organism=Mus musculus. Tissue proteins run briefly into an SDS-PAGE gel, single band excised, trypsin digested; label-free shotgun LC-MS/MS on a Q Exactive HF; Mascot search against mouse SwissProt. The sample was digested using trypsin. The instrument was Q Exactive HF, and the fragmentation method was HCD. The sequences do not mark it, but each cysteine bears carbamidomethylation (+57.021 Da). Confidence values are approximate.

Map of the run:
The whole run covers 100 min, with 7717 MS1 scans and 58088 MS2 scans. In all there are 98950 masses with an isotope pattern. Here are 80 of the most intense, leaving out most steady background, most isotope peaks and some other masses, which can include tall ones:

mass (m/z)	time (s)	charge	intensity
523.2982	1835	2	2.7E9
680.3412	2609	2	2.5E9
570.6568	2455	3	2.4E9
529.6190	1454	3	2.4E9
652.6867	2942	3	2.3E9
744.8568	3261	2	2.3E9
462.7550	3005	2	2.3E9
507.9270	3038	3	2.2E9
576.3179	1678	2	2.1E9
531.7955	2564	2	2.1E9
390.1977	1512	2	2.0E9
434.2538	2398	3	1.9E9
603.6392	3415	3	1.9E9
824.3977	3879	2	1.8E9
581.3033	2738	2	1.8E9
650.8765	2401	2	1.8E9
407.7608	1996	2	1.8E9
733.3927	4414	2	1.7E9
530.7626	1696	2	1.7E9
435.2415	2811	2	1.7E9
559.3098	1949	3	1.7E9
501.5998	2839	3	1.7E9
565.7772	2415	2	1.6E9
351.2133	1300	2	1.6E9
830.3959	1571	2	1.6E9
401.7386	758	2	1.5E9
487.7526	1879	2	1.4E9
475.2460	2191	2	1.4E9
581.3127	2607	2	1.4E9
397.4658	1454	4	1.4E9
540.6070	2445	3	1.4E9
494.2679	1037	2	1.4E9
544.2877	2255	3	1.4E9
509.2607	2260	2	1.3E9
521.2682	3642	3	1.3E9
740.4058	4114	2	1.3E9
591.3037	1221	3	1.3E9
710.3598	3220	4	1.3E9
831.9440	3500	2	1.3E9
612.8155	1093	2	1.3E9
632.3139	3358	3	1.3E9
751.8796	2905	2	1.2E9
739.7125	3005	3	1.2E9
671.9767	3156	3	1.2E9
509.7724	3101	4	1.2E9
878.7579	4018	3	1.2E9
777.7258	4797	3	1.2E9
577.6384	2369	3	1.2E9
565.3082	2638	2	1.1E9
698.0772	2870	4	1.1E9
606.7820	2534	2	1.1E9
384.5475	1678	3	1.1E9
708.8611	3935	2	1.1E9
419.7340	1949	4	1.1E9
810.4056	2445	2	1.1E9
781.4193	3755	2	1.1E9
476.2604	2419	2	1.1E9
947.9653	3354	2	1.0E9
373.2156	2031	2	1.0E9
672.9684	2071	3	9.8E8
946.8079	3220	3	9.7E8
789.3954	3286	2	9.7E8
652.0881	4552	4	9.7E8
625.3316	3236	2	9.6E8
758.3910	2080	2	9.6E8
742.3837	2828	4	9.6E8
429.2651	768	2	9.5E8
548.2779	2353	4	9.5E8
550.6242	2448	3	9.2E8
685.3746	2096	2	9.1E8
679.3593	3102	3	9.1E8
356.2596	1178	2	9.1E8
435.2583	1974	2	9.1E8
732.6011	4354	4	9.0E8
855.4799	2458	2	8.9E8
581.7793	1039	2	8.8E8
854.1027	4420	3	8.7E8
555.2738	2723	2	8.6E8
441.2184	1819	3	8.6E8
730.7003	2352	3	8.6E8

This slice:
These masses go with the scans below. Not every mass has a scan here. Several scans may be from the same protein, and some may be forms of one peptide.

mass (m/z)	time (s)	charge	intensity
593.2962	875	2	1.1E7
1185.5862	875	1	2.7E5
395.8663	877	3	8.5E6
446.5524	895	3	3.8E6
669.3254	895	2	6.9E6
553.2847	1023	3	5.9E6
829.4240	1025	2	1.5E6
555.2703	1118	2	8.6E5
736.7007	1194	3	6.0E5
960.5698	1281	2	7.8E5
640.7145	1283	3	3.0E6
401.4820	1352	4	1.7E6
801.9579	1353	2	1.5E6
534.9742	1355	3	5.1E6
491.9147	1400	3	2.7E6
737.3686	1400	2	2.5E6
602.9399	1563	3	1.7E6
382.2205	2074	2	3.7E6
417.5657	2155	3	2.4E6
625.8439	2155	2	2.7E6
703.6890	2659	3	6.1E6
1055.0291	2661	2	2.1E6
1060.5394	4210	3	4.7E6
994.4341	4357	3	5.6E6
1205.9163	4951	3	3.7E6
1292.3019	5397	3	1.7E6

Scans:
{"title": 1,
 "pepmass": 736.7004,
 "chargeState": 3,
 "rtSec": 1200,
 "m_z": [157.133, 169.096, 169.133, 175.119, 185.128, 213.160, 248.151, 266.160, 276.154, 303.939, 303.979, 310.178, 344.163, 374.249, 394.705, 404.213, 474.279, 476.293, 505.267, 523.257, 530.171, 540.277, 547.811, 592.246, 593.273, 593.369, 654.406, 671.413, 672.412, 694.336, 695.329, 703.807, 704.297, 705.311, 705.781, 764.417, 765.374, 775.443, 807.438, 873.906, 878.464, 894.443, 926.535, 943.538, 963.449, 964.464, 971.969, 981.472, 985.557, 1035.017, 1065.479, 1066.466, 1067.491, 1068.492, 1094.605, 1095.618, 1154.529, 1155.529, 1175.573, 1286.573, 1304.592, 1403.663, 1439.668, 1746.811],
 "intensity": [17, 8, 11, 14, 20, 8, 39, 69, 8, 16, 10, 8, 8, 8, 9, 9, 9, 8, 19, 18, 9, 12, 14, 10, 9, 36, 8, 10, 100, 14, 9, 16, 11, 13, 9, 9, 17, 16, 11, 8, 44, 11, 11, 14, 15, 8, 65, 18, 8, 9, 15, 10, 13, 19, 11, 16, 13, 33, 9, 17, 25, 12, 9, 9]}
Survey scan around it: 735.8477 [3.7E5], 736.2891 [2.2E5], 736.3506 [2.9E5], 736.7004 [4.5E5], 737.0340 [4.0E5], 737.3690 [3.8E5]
Best hit: HKPVTNQVECHPYLTQEK
P(correct): 0.99
Protein: aldose reductase (Akr1b10, Q8BIV6)
Matched peaks:
248.15 b(2)-H2O+
266.16 b(2)+
276.15 y(2)+
394.71 b(7)-NH3++
404.21 y(3)+
505.27 y(4)+
540.28 internal-PVTNQ
873.91 y(14)++
878.46 y(7)+
894.44 b(15)-NH3++
963.45 y(16)-NH3++
971.97 y(16)++
1286.57 y(10)-H2O+
1304.59 y(10)+
1403.66 y(11)+
1746.81 y(14)+
Probable second peptide in the scan: ALMSSSQATASSSNK/2 at m/z 735.35, with b(2)+ 185.13, y(7)+ 694.34, y(8)+ 765.37, y(11)+ 1067.49, y(12)+ 1154.53

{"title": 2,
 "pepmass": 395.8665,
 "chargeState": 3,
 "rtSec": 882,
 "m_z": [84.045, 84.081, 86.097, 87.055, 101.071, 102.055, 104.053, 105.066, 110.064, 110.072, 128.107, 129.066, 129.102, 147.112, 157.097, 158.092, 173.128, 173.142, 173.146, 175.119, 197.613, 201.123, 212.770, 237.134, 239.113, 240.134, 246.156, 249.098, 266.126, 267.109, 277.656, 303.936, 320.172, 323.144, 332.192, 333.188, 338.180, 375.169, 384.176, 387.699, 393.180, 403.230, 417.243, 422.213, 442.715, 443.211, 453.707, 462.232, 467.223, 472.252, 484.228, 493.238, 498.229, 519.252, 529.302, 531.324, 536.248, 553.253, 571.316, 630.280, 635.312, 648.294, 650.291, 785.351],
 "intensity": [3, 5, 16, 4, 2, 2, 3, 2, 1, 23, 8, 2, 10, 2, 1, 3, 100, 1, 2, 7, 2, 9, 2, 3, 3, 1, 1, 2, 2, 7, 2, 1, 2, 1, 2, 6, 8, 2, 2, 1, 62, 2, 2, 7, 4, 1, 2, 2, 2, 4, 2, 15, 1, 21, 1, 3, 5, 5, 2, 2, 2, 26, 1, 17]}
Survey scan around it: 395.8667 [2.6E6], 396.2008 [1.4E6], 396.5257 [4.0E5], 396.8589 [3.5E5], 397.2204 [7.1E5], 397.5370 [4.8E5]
Best hit: SITVHEGESAR
P(correct): 0.99
Protein: Titin (Ttn, A2ASS6)
Matched peaks:
84.05 imm(E-H2O)
86.10 imm(L/I)
102.06 imm(E)
110.07 imm(H)
158.09 y(1)-NH3+
173.13 a(2)+
175.12 y(1)+
201.12 b(2)+
237.13 internal-VH
239.11 internal-HE-CO
246.16 y(2)+
249.10 internal-HE-H2O
267.11 internal-HE
320.17 internal-TVH-H2O
333.19 y(3)+
338.18 internal-TVH
384.18 y(7)-H2O++
393.18 y(7)++
442.72 y(8)++
462.23 y(4)+
467.22 internal-TVHE
484.23 y(9)-H2O++
493.24 y(9)++
519.25 y(5)+
630.28 y(6)-H2O+
648.29 y(6)+
785.35 y(7)+

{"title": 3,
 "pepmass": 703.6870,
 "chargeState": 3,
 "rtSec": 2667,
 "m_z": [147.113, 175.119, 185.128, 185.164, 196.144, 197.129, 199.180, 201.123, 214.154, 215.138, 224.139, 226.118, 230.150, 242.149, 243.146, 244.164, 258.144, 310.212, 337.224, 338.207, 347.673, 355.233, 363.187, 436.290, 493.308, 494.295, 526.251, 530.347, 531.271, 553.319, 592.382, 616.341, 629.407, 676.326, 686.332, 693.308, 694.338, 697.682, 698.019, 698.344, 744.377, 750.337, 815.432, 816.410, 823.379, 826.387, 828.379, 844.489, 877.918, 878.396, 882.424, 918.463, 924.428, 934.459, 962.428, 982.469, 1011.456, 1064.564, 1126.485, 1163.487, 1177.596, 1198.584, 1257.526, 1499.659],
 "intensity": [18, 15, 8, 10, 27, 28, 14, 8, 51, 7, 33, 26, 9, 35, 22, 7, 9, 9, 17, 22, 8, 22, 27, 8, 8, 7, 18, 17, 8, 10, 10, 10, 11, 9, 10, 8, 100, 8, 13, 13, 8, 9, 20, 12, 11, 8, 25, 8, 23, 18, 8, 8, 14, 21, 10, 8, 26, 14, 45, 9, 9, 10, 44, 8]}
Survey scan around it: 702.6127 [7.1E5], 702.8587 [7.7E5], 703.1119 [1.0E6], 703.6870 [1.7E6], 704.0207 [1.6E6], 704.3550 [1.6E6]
Best hit: QLIVGVNKMDSTEPAYSEK
P(correct): 0.99
Protein: Elongation factor 1-alpha 2 (Eef1a2, P62631)
Matched peaks:
147.11 y(1)+
214.15 a(2)+
224.14 b(2)-H2O+
242.15 b(2)+
243.15 internal-NK
258.14 y(2)-H2O+
337.22 b(3)-H2O+
338.21 b(3)-NH3+
347.67 y(6)++
355.23 b(3)+
363.19 y(3)+
436.29 b(4)-H2O+
493.31 b(5)-H2O+
494.30 b(5)-NH3+
526.25 y(4)+
592.38 b(6)-H2O+
676.33 y(6)-H2O+
693.31 y(12)++
694.34 y(6)+
697.68 precursor-H2O+++
698.02 precursor-NH3+++
750.34 y(13)++
823.38 y(7)+
828.38 y(15)++
877.92 y(16)++
924.43 y(8)+
934.46 y(17)++
1011.46 y(9)+
1126.49 y(10)+
1257.53 y(11)+
1499.66 y(13)+

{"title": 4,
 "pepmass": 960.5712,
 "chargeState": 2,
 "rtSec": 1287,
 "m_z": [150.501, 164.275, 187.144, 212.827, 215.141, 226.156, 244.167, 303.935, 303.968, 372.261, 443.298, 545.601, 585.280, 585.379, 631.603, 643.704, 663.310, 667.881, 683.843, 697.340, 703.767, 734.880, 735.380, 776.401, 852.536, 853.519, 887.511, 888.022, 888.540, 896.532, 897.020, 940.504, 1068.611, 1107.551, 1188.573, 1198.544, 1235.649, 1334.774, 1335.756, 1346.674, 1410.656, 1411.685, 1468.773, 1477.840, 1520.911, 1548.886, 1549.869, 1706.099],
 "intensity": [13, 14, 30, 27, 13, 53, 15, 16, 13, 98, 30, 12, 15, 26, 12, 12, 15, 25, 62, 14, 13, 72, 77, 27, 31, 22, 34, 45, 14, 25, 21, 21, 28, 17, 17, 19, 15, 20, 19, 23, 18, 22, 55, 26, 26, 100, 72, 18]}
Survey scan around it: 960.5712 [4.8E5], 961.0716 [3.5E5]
Best hit: TIPITREEKPAVAAAPKK
P(correct): 0.90
Protein: Alpha-crystallin B chain (Cryab, P23927)
Matched peaks:
187.14 a(2)+
215.14 b(2)+
372.26 y(3)+
443.30 y(4)+
585.38 y(6)+
852.54 y(9)+
887.51 b(17)++
940.50 b(8)+
1068.61 b(9)+
1335.76 b(12)+
1477.84 b(14)+
1548.89 b(15)+

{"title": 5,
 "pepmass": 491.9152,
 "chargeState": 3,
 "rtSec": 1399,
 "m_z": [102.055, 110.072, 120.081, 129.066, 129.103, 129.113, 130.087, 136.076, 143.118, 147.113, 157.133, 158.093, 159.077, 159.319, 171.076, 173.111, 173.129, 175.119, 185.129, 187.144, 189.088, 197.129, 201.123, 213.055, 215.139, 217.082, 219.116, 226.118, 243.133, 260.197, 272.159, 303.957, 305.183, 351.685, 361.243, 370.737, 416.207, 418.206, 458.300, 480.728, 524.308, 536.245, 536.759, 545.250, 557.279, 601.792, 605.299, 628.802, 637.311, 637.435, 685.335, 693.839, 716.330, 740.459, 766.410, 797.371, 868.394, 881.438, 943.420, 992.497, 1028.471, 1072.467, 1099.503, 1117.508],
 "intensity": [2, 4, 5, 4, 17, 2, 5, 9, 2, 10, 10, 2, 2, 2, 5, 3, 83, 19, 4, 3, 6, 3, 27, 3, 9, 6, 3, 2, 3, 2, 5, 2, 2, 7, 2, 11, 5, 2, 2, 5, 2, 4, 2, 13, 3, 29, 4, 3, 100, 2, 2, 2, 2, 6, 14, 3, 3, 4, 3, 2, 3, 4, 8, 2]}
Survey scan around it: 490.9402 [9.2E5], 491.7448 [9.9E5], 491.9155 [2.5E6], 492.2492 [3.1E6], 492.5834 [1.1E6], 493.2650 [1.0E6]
Best hit: SLALEEEQRQDR
P(correct): 0.99
Protein: Protein-cysteine N-palmitoyltransferase HHAT-like protein (Hhatl, Q9D1G3)
Matched peaks:
102.06 imm(E)
129.11 imm(R)
157.13 internal-LA-CO
158.09 y(1)-NH3+
173.13 a(2)+
175.12 y(1)+
185.13 internal-LA
201.12 b(2)+
215.14 internal-LE-CO
243.13 internal-LE
272.16 b(3)+
351.69 y(5)++
416.21 y(6)++
418.21 y(3)+
480.73 y(7)++
536.25 y(8)-H2O++
545.25 y(8)++
557.28 y(4)-NH3+
601.79 y(9)++
628.80 y(10)-NH3++
637.31 y(10)++
685.34 y(5)-NH3+
943.42 y(7)-NH3+
1072.47 y(8)-NH3+
Probable second peptide in the scan: TDGGQYTLK/2 at m/z 491.75, with y(1)+ 147.11, b(2)+ 217.08, y(2)+ 260.20, y(3)+ 361.24, y(4)+ 524.31, y(7)+ 766.41, y(8)+ 881.44

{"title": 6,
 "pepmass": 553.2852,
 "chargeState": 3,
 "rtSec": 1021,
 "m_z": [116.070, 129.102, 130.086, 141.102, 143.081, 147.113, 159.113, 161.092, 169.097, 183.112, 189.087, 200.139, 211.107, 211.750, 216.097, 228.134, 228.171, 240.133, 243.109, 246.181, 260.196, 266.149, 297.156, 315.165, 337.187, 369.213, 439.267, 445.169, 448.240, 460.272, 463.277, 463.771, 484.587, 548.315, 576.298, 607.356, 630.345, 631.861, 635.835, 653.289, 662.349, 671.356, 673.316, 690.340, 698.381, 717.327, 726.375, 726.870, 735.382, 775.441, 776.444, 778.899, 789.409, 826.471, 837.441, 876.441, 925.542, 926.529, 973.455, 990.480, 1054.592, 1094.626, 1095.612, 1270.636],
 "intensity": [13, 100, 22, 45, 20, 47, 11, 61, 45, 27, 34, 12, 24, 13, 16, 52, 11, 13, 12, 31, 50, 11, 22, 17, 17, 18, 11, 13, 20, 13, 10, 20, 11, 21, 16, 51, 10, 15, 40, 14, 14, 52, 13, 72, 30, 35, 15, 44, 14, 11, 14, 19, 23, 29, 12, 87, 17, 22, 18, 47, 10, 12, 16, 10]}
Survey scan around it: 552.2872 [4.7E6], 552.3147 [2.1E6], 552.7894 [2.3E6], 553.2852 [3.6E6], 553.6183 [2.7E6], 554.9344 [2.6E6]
Best hit: TSQASEEVKTHAEIK
P(correct): 0.99
Protein: Titin (Ttn, A2ASS6)
Matched peaks:
129.10 y(1)-H2O+
130.09 y(1)-NH3+
147.11 y(1)+
161.09 a(2)+
189.09 b(2)+
260.20 y(2)+
460.27 y(4)+
463.28 y(8)++
635.84 y(11)++
662.35 y(12)-H2O++
671.36 y(12)++
698.38 y(6)+
726.38 y(13)-H2O++
726.87 y(13)-NH3++
735.38 y(13)++
778.90 y(14)++
826.47 y(7)+
925.54 y(8)+
1054.59 y(9)+

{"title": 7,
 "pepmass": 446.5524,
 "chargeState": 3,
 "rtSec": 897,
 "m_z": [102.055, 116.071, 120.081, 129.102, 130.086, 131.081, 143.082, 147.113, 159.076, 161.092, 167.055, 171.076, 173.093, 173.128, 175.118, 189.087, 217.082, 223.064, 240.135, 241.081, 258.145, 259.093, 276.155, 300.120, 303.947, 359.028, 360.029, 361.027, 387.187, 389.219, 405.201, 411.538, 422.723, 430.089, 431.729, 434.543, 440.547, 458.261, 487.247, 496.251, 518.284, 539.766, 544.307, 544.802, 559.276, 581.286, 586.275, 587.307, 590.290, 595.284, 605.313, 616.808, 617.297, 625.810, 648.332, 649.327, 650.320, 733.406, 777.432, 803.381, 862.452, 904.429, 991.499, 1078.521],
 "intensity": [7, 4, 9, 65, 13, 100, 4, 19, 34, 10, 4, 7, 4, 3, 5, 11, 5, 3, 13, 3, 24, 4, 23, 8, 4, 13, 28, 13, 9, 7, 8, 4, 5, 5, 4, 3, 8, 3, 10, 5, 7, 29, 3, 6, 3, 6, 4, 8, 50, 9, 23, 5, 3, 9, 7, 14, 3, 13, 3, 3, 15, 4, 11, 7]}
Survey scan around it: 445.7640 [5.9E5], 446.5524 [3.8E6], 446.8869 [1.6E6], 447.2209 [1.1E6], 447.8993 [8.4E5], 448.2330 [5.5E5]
Best hit: SATSEEKSLEEK
P(correct): 0.99
Protein: Titin (Ttn, A2ASS6)
Matched peaks:
102.06 imm(E)
129.10 y(1)-H2O+
130.09 y(1)-NH3+
131.08 a(2)+
147.11 y(1)+
159.08 b(2)+
161.09 internal-TS-CO
171.08 internal-TS-H2O
173.09 internal-AT
189.09 internal-TS
217.08 internal-SE
241.08 internal-EE-H2O
258.15 y(2)-H2O+
259.09 internal-EE
276.16 y(2)+
387.19 y(3)-H2O+
405.20 y(3)+
422.72 y(7)-H2O++
431.73 y(7)++
440.55 precursor-H2O+++
458.26 internal-EKSL
487.25 y(8)-H2O++
496.25 y(8)++
518.28 y(4)+
539.77 y(9)++
581.29 y(10)-H2O++
587.31 y(5)-H2O+
590.29 y(10)++
605.31 y(5)+
616.81 y(11)-H2O++
617.30 y(11)-NH3++
625.81 y(11)++
733.41 y(6)+
862.45 y(7)+
991.50 y(8)+
1078.52 y(9)+

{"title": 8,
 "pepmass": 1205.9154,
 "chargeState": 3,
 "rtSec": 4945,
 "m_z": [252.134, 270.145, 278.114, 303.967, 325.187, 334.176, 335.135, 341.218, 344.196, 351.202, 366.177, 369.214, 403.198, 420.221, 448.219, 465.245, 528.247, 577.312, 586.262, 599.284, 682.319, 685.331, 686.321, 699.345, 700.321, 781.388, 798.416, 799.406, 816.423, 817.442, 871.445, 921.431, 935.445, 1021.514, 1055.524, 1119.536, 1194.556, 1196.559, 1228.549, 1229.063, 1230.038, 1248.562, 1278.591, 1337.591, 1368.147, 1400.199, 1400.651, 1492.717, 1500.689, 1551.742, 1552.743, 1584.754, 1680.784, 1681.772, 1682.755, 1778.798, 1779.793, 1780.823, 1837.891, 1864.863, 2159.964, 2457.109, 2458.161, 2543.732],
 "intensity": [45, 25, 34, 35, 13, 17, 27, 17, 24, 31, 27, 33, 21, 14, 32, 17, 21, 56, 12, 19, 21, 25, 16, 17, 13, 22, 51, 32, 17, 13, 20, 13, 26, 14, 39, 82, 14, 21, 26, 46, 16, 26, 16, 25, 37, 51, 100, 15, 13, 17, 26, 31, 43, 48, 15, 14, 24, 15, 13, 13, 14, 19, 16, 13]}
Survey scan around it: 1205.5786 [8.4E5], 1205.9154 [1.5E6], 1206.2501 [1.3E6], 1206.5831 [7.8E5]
Best hit: IGYNPATVPFVPISGWHGDN[Deamidated]MLEPSPNM[Oxidation]PWFK
P(correct): 0.70
Could also be: IGYNPATVPFVPISGWHGDN[Deamidated]MLEPSP[Oxidation]NMPWFK 0.05
The fragments leave the site open.
Protein: Elongation factor 1-alpha 2 (Eef1a2, P62631), if the peptide is right
Matched peaks (best match):
252.13 internal-PAT-H2O
270.15 internal-PAT
278.11 internal-YN
334.18 b(3)+
335.14 internal-GYN
344.20 internal-VPF
369.21 internal-PATV
420.22 a(4)+
448.22 b(4)+
528.25 b(5)-NH3+
577.31 y(4)+
599.28 b(6)-NH3+
699.35 b(7)-H2O+
700.32 b(7)-NH3+
798.42 b(8)-H2O+
799.41 b(8)-NH3+
816.42 b(8)+
871.45 y(7)-CH4SO+
935.45 y(7)+
1119.54 y(9)+
1229.06 y(21)++
1248.56 y(10)+
1278.59 y(22)++
1400.65 y(24)++
1492.72 y(12)+
1500.69 y(26)++
1584.75 y(28)++
1779.79 y(15)+
2159.96 y(18)+
2457.11 y(21)+

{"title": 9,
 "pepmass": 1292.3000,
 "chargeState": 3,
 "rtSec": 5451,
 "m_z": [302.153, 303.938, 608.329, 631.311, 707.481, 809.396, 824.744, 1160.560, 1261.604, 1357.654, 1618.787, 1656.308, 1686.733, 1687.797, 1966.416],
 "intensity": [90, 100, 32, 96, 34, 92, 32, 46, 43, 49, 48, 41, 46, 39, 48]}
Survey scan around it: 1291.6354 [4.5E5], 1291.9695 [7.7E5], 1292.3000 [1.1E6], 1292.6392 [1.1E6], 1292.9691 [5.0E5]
Best hit: not identified

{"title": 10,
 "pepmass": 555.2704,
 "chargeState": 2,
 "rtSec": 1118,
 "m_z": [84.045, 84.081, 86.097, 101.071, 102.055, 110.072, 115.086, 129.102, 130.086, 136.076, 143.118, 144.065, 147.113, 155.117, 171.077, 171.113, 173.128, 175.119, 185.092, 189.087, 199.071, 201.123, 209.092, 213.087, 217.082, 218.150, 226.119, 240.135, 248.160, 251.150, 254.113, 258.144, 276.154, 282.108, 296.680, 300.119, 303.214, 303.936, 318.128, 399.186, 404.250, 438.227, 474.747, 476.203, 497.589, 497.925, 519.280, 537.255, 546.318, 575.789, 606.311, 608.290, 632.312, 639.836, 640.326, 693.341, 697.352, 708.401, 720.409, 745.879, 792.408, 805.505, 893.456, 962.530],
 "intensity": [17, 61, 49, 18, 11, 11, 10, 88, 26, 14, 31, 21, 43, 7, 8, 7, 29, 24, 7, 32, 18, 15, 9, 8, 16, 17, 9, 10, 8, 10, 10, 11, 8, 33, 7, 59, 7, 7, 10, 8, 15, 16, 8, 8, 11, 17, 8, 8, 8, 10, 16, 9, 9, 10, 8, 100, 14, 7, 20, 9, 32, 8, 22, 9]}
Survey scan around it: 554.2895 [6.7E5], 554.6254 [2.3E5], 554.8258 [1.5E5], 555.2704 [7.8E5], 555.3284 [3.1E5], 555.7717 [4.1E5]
Best hit: DTTVSSDSVAK
P(correct): 0.99
Protein: Titin (Ttn, A2ASS6)
Matched peaks:
84.08 imm(K-NH3)
129.10 y(1)-H2O+
130.09 y(1)-NH3+
147.11 y(1)+
189.09 a(2)+
199.07 b(2)-H2O+
201.12 y(2)-NH3+
217.08 b(2)+
218.15 y(2)+
240.14 internal-SVA-H2O
258.14 internal-SVA
300.12 b(3)-H2O+
318.13 b(3)+
399.19 b(4)-H2O+
404.25 y(4)+
438.23 y(9)-H2O++
519.28 y(5)+
606.31 y(6)+
693.34 y(7)+
792.41 y(8)+
893.46 y(9)+

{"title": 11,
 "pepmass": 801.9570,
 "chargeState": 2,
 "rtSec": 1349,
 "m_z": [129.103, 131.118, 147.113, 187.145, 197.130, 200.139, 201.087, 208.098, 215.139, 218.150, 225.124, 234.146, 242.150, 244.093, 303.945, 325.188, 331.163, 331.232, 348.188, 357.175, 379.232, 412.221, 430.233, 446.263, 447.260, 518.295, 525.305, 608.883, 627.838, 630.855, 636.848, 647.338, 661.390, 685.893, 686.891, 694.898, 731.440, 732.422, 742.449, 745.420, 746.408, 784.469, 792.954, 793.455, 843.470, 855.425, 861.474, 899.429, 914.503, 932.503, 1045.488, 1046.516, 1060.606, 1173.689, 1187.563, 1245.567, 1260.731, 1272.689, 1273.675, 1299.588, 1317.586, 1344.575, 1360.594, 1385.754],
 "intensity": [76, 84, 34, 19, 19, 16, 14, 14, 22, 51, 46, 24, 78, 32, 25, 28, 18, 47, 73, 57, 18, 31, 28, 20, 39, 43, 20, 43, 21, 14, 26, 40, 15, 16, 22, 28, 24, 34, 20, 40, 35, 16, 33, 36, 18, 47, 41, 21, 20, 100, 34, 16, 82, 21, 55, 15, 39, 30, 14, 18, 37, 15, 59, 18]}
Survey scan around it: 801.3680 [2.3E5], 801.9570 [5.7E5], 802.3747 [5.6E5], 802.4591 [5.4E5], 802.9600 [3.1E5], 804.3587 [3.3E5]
Best hit: ITQSLKAEASKDIAK
P(correct): 0.99
Protein: Titin (Ttn, A2ASS6)
Matched peaks:
129.10 y(1)-H2O+
147.11 y(1)+
187.15 a(2)+
197.13 b(2)-H2O+
200.14 y(2)-H2O+
201.09 internal-AE
215.14 b(2)+
218.15 y(2)+
325.19 b(3)-H2O+
331.16 internal-SKD
331.23 y(3)+
412.22 b(4)-H2O+
430.23 b(4)+
446.26 y(4)+
525.31 b(5)-H2O+
627.84 b(12)-H2O++
630.86 y(12)++
636.85 b(12)++
661.39 y(6)+
685.89 y(13)-H2O++
694.90 y(13)++
732.42 y(7)+
742.45 b(7)+
745.42 y(14)++
792.95 precursor-H2O++
793.46 precursor-NH3++
843.47 y(8)-H2O+
861.47 y(8)+
914.50 y(9)-H2O+
932.50 y(9)+
1060.61 y(10)+
1173.69 y(11)+
1260.73 y(12)+
1272.69 b(12)+
1385.75 b(13)+

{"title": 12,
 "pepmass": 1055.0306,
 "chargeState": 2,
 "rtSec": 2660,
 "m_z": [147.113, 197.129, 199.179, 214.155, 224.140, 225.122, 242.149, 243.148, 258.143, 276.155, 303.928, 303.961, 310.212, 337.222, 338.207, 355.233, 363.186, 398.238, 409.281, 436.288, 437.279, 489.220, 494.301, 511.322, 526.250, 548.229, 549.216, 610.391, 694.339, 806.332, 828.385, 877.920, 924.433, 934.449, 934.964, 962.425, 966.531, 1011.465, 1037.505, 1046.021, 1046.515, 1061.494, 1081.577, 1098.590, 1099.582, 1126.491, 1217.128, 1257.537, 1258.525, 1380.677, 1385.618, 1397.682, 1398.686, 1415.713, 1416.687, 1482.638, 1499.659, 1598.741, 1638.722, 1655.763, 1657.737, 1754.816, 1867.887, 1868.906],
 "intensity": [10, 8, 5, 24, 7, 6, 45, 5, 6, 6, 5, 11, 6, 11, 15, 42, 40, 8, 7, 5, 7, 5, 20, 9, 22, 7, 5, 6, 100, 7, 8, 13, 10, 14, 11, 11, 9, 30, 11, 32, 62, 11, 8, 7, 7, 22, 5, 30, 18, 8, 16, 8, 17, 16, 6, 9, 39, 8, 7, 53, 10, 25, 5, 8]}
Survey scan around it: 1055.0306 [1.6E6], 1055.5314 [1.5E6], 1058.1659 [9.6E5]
The same neutral mass as scan 3, at another charge and at about the same time. Shared peaks include that scan's y(8)+, y(9)+, y(10)+, y(11)+, y(13)+, y(15)++, y(16)++ and y(17)++.
Best hit: QLIVGVNKMDSTEPAYSEK
P(correct): 0.99
Protein: Elongation factor 1-alpha 2 (Eef1a2, P62631)
Matched peaks:
147.11 y(1)+
214.16 a(2)+
224.14 b(2)-H2O+
225.12 b(2)-NH3+
242.15 b(2)+
258.14 y(2)-H2O+
276.16 y(2)+
337.22 b(3)-H2O+
338.21 b(3)-NH3+
355.23 b(3)+
363.19 y(3)+
436.29 b(4)-H2O+
437.28 b(4)-NH3+
494.30 b(5)-NH3+
511.32 b(5)+
526.25 y(4)+
610.39 b(6)+
694.34 y(6)+
828.39 y(15)++
877.92 y(16)++
924.43 y(8)+
934.45 y(17)++
966.53 b(9)-NH3+
1011.47 y(9)+
1046.02 precursor-H2O++
1046.52 precursor-NH3++
1081.58 b(10)-NH3+
1098.59 b(10)+
1126.49 y(10)+
1257.54 y(11)+
1385.62 y(12)+
1397.68 b(13)-H2O+
1398.69 b(13)-NH3+
1415.71 b(13)+
1482.64 y(13)-NH3+
1499.66 y(13)+
1598.74 y(14)+
1638.72 y(15)-NH3+
1655.76 y(15)+
1754.82 y(16)+
1867.89 y(17)+

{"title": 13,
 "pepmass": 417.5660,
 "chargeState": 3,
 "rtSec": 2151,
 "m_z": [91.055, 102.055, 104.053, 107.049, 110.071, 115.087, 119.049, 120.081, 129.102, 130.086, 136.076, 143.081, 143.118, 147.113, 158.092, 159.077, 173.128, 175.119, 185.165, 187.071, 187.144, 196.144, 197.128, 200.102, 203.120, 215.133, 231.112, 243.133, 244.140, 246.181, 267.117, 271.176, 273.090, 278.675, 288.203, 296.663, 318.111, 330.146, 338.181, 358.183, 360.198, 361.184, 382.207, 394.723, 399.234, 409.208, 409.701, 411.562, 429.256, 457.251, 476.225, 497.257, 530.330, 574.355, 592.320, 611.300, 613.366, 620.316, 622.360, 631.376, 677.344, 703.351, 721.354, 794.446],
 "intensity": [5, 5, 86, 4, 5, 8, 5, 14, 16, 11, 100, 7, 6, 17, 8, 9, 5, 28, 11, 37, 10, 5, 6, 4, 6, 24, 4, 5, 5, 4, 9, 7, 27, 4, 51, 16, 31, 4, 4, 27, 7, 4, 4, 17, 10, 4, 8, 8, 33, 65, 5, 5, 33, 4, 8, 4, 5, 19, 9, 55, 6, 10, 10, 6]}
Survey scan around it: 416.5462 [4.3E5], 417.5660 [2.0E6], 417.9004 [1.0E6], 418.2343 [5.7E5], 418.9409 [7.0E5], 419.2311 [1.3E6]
Best hit: SRNVYTLEIR
P(correct): 0.99
Protein: Titin (Ttn, A2ASS6)
Matched peaks:
102.06 imm(E)
136.08 imm(Y)
158.09 y(1)-NH3+
175.12 y(1)+
243.13 internal-LE
244.14 b(2)+
271.18 y(2)-NH3+
288.20 y(2)+
358.18 b(3)+
361.18 b(6)++
399.23 y(3)-H2O+
411.56 precursor-H2O+++
429.26 a(4)+
457.25 b(4)+
530.33 y(4)+
592.32 a(5)+
613.37 y(5)-H2O+
620.32 b(5)+
631.38 y(5)+
703.35 b(6)-H2O+
794.45 y(6)+

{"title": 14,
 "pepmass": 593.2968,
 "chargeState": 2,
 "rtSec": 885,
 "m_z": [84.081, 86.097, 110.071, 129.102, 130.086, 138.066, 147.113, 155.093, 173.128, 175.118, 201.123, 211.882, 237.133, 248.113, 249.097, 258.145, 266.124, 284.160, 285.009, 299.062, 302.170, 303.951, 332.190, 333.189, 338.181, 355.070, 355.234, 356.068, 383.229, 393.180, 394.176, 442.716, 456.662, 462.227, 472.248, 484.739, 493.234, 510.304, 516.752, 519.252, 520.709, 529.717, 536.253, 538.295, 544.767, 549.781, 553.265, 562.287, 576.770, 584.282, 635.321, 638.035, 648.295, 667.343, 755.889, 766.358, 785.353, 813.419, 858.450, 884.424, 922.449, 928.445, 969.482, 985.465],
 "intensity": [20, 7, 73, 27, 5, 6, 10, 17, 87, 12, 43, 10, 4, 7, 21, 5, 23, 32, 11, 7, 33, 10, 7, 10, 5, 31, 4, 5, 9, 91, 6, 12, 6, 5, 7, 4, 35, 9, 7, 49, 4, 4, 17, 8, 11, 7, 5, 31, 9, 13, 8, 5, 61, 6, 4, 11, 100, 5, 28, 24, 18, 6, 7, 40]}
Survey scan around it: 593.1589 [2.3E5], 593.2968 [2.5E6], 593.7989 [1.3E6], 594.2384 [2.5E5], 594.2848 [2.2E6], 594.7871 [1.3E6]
Same neutral mass as scan 2, at another charge and at about the same time. Recurring here: scan 2's y(3)+, y(4)+, y(5)+, y(6)+, y(7)+, y(7)++, y(8)++ and y(9)++.
Best hit: SITVHEGESAR
P(correct): 0.99
Protein: Titin (Ttn, A2ASS6)
Matched peaks:
86.10 imm(L/I)
110.07 imm(H)
173.13 a(2)+
175.12 y(1)+
201.12 b(2)+
237.13 internal-VH
284.16 b(3)-H2O+
302.17 b(3)+
333.19 y(3)+
338.18 internal-TVH
383.23 b(4)-H2O+
393.18 y(7)++
442.72 y(8)++
462.23 y(4)+
493.23 y(9)++
510.30 a(5)+
519.25 y(5)+
538.30 b(5)+
549.78 y(10)++
584.28 precursor-H2O++
648.30 y(6)+
667.34 b(6)+
785.35 y(7)+
884.42 y(8)+
985.47 y(9)+

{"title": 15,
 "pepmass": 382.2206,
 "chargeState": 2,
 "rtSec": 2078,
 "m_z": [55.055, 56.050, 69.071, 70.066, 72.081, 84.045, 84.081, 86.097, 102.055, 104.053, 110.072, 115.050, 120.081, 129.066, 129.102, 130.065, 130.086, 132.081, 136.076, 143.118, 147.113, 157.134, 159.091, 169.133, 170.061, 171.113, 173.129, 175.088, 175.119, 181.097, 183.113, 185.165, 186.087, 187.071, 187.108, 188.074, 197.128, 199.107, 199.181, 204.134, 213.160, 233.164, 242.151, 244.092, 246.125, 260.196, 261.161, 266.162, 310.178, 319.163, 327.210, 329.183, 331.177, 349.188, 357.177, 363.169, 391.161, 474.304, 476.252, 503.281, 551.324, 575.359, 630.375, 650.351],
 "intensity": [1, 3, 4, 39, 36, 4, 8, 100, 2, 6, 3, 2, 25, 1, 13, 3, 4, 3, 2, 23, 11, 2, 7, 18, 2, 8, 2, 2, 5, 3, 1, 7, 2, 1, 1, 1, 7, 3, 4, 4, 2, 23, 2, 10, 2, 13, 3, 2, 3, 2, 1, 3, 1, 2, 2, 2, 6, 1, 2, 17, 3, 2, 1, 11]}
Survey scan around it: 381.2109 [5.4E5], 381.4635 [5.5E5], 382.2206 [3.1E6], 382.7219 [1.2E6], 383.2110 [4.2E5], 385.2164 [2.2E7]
Best hit: IFGGEIK
P(correct): 0.40
Protein: Protein disulfide-isomerase (P4hb, P09103), if the peptide is right
Matched peaks:
84.05 imm(E-H2O)
84.08 imm(K-NH3)
86.10 imm(L/I)
102.06 imm(E)
115.05 internal-GG
120.08 imm(F)
129.10 y(1)-H2O+
130.09 y(1)-NH3+
147.11 y(1)+
187.07 internal-GE
233.16 a(2)+
244.09 internal-GGE
260.20 y(2)+
261.16 b(2)+
357.18 internal-GGEI
391.16 internal-FGGE
503.28 y(5)+
650.35 y(6)+

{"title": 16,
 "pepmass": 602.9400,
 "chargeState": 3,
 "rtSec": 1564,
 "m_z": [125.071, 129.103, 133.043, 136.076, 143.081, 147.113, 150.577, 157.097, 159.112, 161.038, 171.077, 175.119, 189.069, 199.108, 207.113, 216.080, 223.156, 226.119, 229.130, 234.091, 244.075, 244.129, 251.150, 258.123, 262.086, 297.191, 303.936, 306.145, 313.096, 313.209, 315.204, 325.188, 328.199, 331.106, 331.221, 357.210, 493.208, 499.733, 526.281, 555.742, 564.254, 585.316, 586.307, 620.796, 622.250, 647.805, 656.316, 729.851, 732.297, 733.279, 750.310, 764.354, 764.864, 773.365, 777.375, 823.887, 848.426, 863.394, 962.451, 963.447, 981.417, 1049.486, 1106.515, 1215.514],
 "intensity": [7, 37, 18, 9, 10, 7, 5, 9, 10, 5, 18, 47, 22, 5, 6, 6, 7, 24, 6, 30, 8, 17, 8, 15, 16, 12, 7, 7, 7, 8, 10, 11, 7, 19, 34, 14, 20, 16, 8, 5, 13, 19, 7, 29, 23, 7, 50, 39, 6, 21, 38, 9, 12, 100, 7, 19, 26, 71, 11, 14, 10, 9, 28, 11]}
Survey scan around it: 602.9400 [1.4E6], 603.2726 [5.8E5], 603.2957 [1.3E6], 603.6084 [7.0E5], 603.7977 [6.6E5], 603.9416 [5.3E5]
Best hit: CTSFALESCAHPDRR
P(correct): 0.99
Protein: Protein-cysteine N-palmitoyltransferase HHAT-like protein (Hhatl, Q9D1G3)
Matched peaks:
133.04 a(1)+
175.12 y(1)+
234.09 a(2)+
244.08 b(2)-H2O+
262.09 b(2)+
306.15 internal-SFA
313.21 y(2)-H2O+
331.11 b(3)-H2O+
331.22 y(2)+
499.73 y(8)++
555.74 y(9)-NH3++
564.25 y(9)++
620.80 y(10)++
647.81 y(11)-NH3++
656.32 y(11)++
729.85 y(12)++
764.35 y(13)-H2O++
773.37 y(13)++
823.89 y(14)++
Probable second peptide in the scan: VGSVLQEGCEK/2 at m/z 603.30, with y(1)+ 147.11, b(2)+ 157.10, b(3)+ 244.13, y(4)+ 493.21, y(5)+ 622.25, y(6)+ 750.31, y(7)+ 863.39, y(10)+ 1106.52

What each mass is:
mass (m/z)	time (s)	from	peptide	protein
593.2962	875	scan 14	SITVHEGESAR	Ttn
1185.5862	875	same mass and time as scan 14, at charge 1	SITVHEGESAR	Ttn
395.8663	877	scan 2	SITVHEGESAR	Ttn
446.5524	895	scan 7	SATSEEKSLEEK	Ttn
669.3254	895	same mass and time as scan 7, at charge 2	SATSEEKSLEEK	Ttn
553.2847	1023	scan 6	TSQASEEVKTHAEIK	Ttn
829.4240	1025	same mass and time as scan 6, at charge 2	TSQASEEVKTHAEIK	Ttn
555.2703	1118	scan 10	DTTVSSDSVAK	Ttn
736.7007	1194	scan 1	HKPVTNQVECHPYLTQEK	Akr1b10
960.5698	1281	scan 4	TIPITREEKPAVAAAPKK	Cryab
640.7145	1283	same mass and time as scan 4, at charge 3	TIPITREEKPAVAAAPKK	Cryab
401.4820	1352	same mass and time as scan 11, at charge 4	ITQSLKAEASKDIAK	Ttn
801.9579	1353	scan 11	ITQSLKAEASKDIAK	Ttn
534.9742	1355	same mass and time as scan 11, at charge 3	ITQSLKAEASKDIAK	Ttn
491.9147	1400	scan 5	SLALEEEQRQDR	Hhatl
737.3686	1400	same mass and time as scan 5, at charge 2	SLALEEEQRQDR	Hhatl
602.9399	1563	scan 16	CTSFALESCAHPDRR	Hhatl
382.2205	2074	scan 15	IFGGEIK (only a guess)	P4hb, if the peptide is right
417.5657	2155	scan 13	SRNVYTLEIR	Ttn
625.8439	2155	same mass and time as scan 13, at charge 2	SRNVYTLEIR	Ttn
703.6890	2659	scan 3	QLIVGVNKMDSTEPAYSEK	Eef1a2
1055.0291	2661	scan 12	QLIVGVNKMDSTEPAYSEK	Eef1a2
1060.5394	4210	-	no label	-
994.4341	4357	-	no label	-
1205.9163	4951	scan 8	IGYNPATVPFVPISGWHGDN[Deamidated]MLEPSPNM[Oxidation]PWFK (uncertain)	Eef1a2, if the peptide is right
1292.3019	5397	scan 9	no label	-

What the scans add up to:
- Scans 2, 6, 7, 10, 11, 13 and 14: 6 peptides of Titin (Ttn, A2ASS6). These scans cover residues 34327-34338, 34358-34368, 34509-34523, 34649-34659, 34817-34831 and 34974-34983 of its 35213 residues.
- Scans 5 and 16: 2 peptides of Protein-cysteine N-palmitoyltransferase HHAT-like protein (Hhatl, Q9D1G3). These scans cover residues 187-201 and 488-499 of its 503 residues.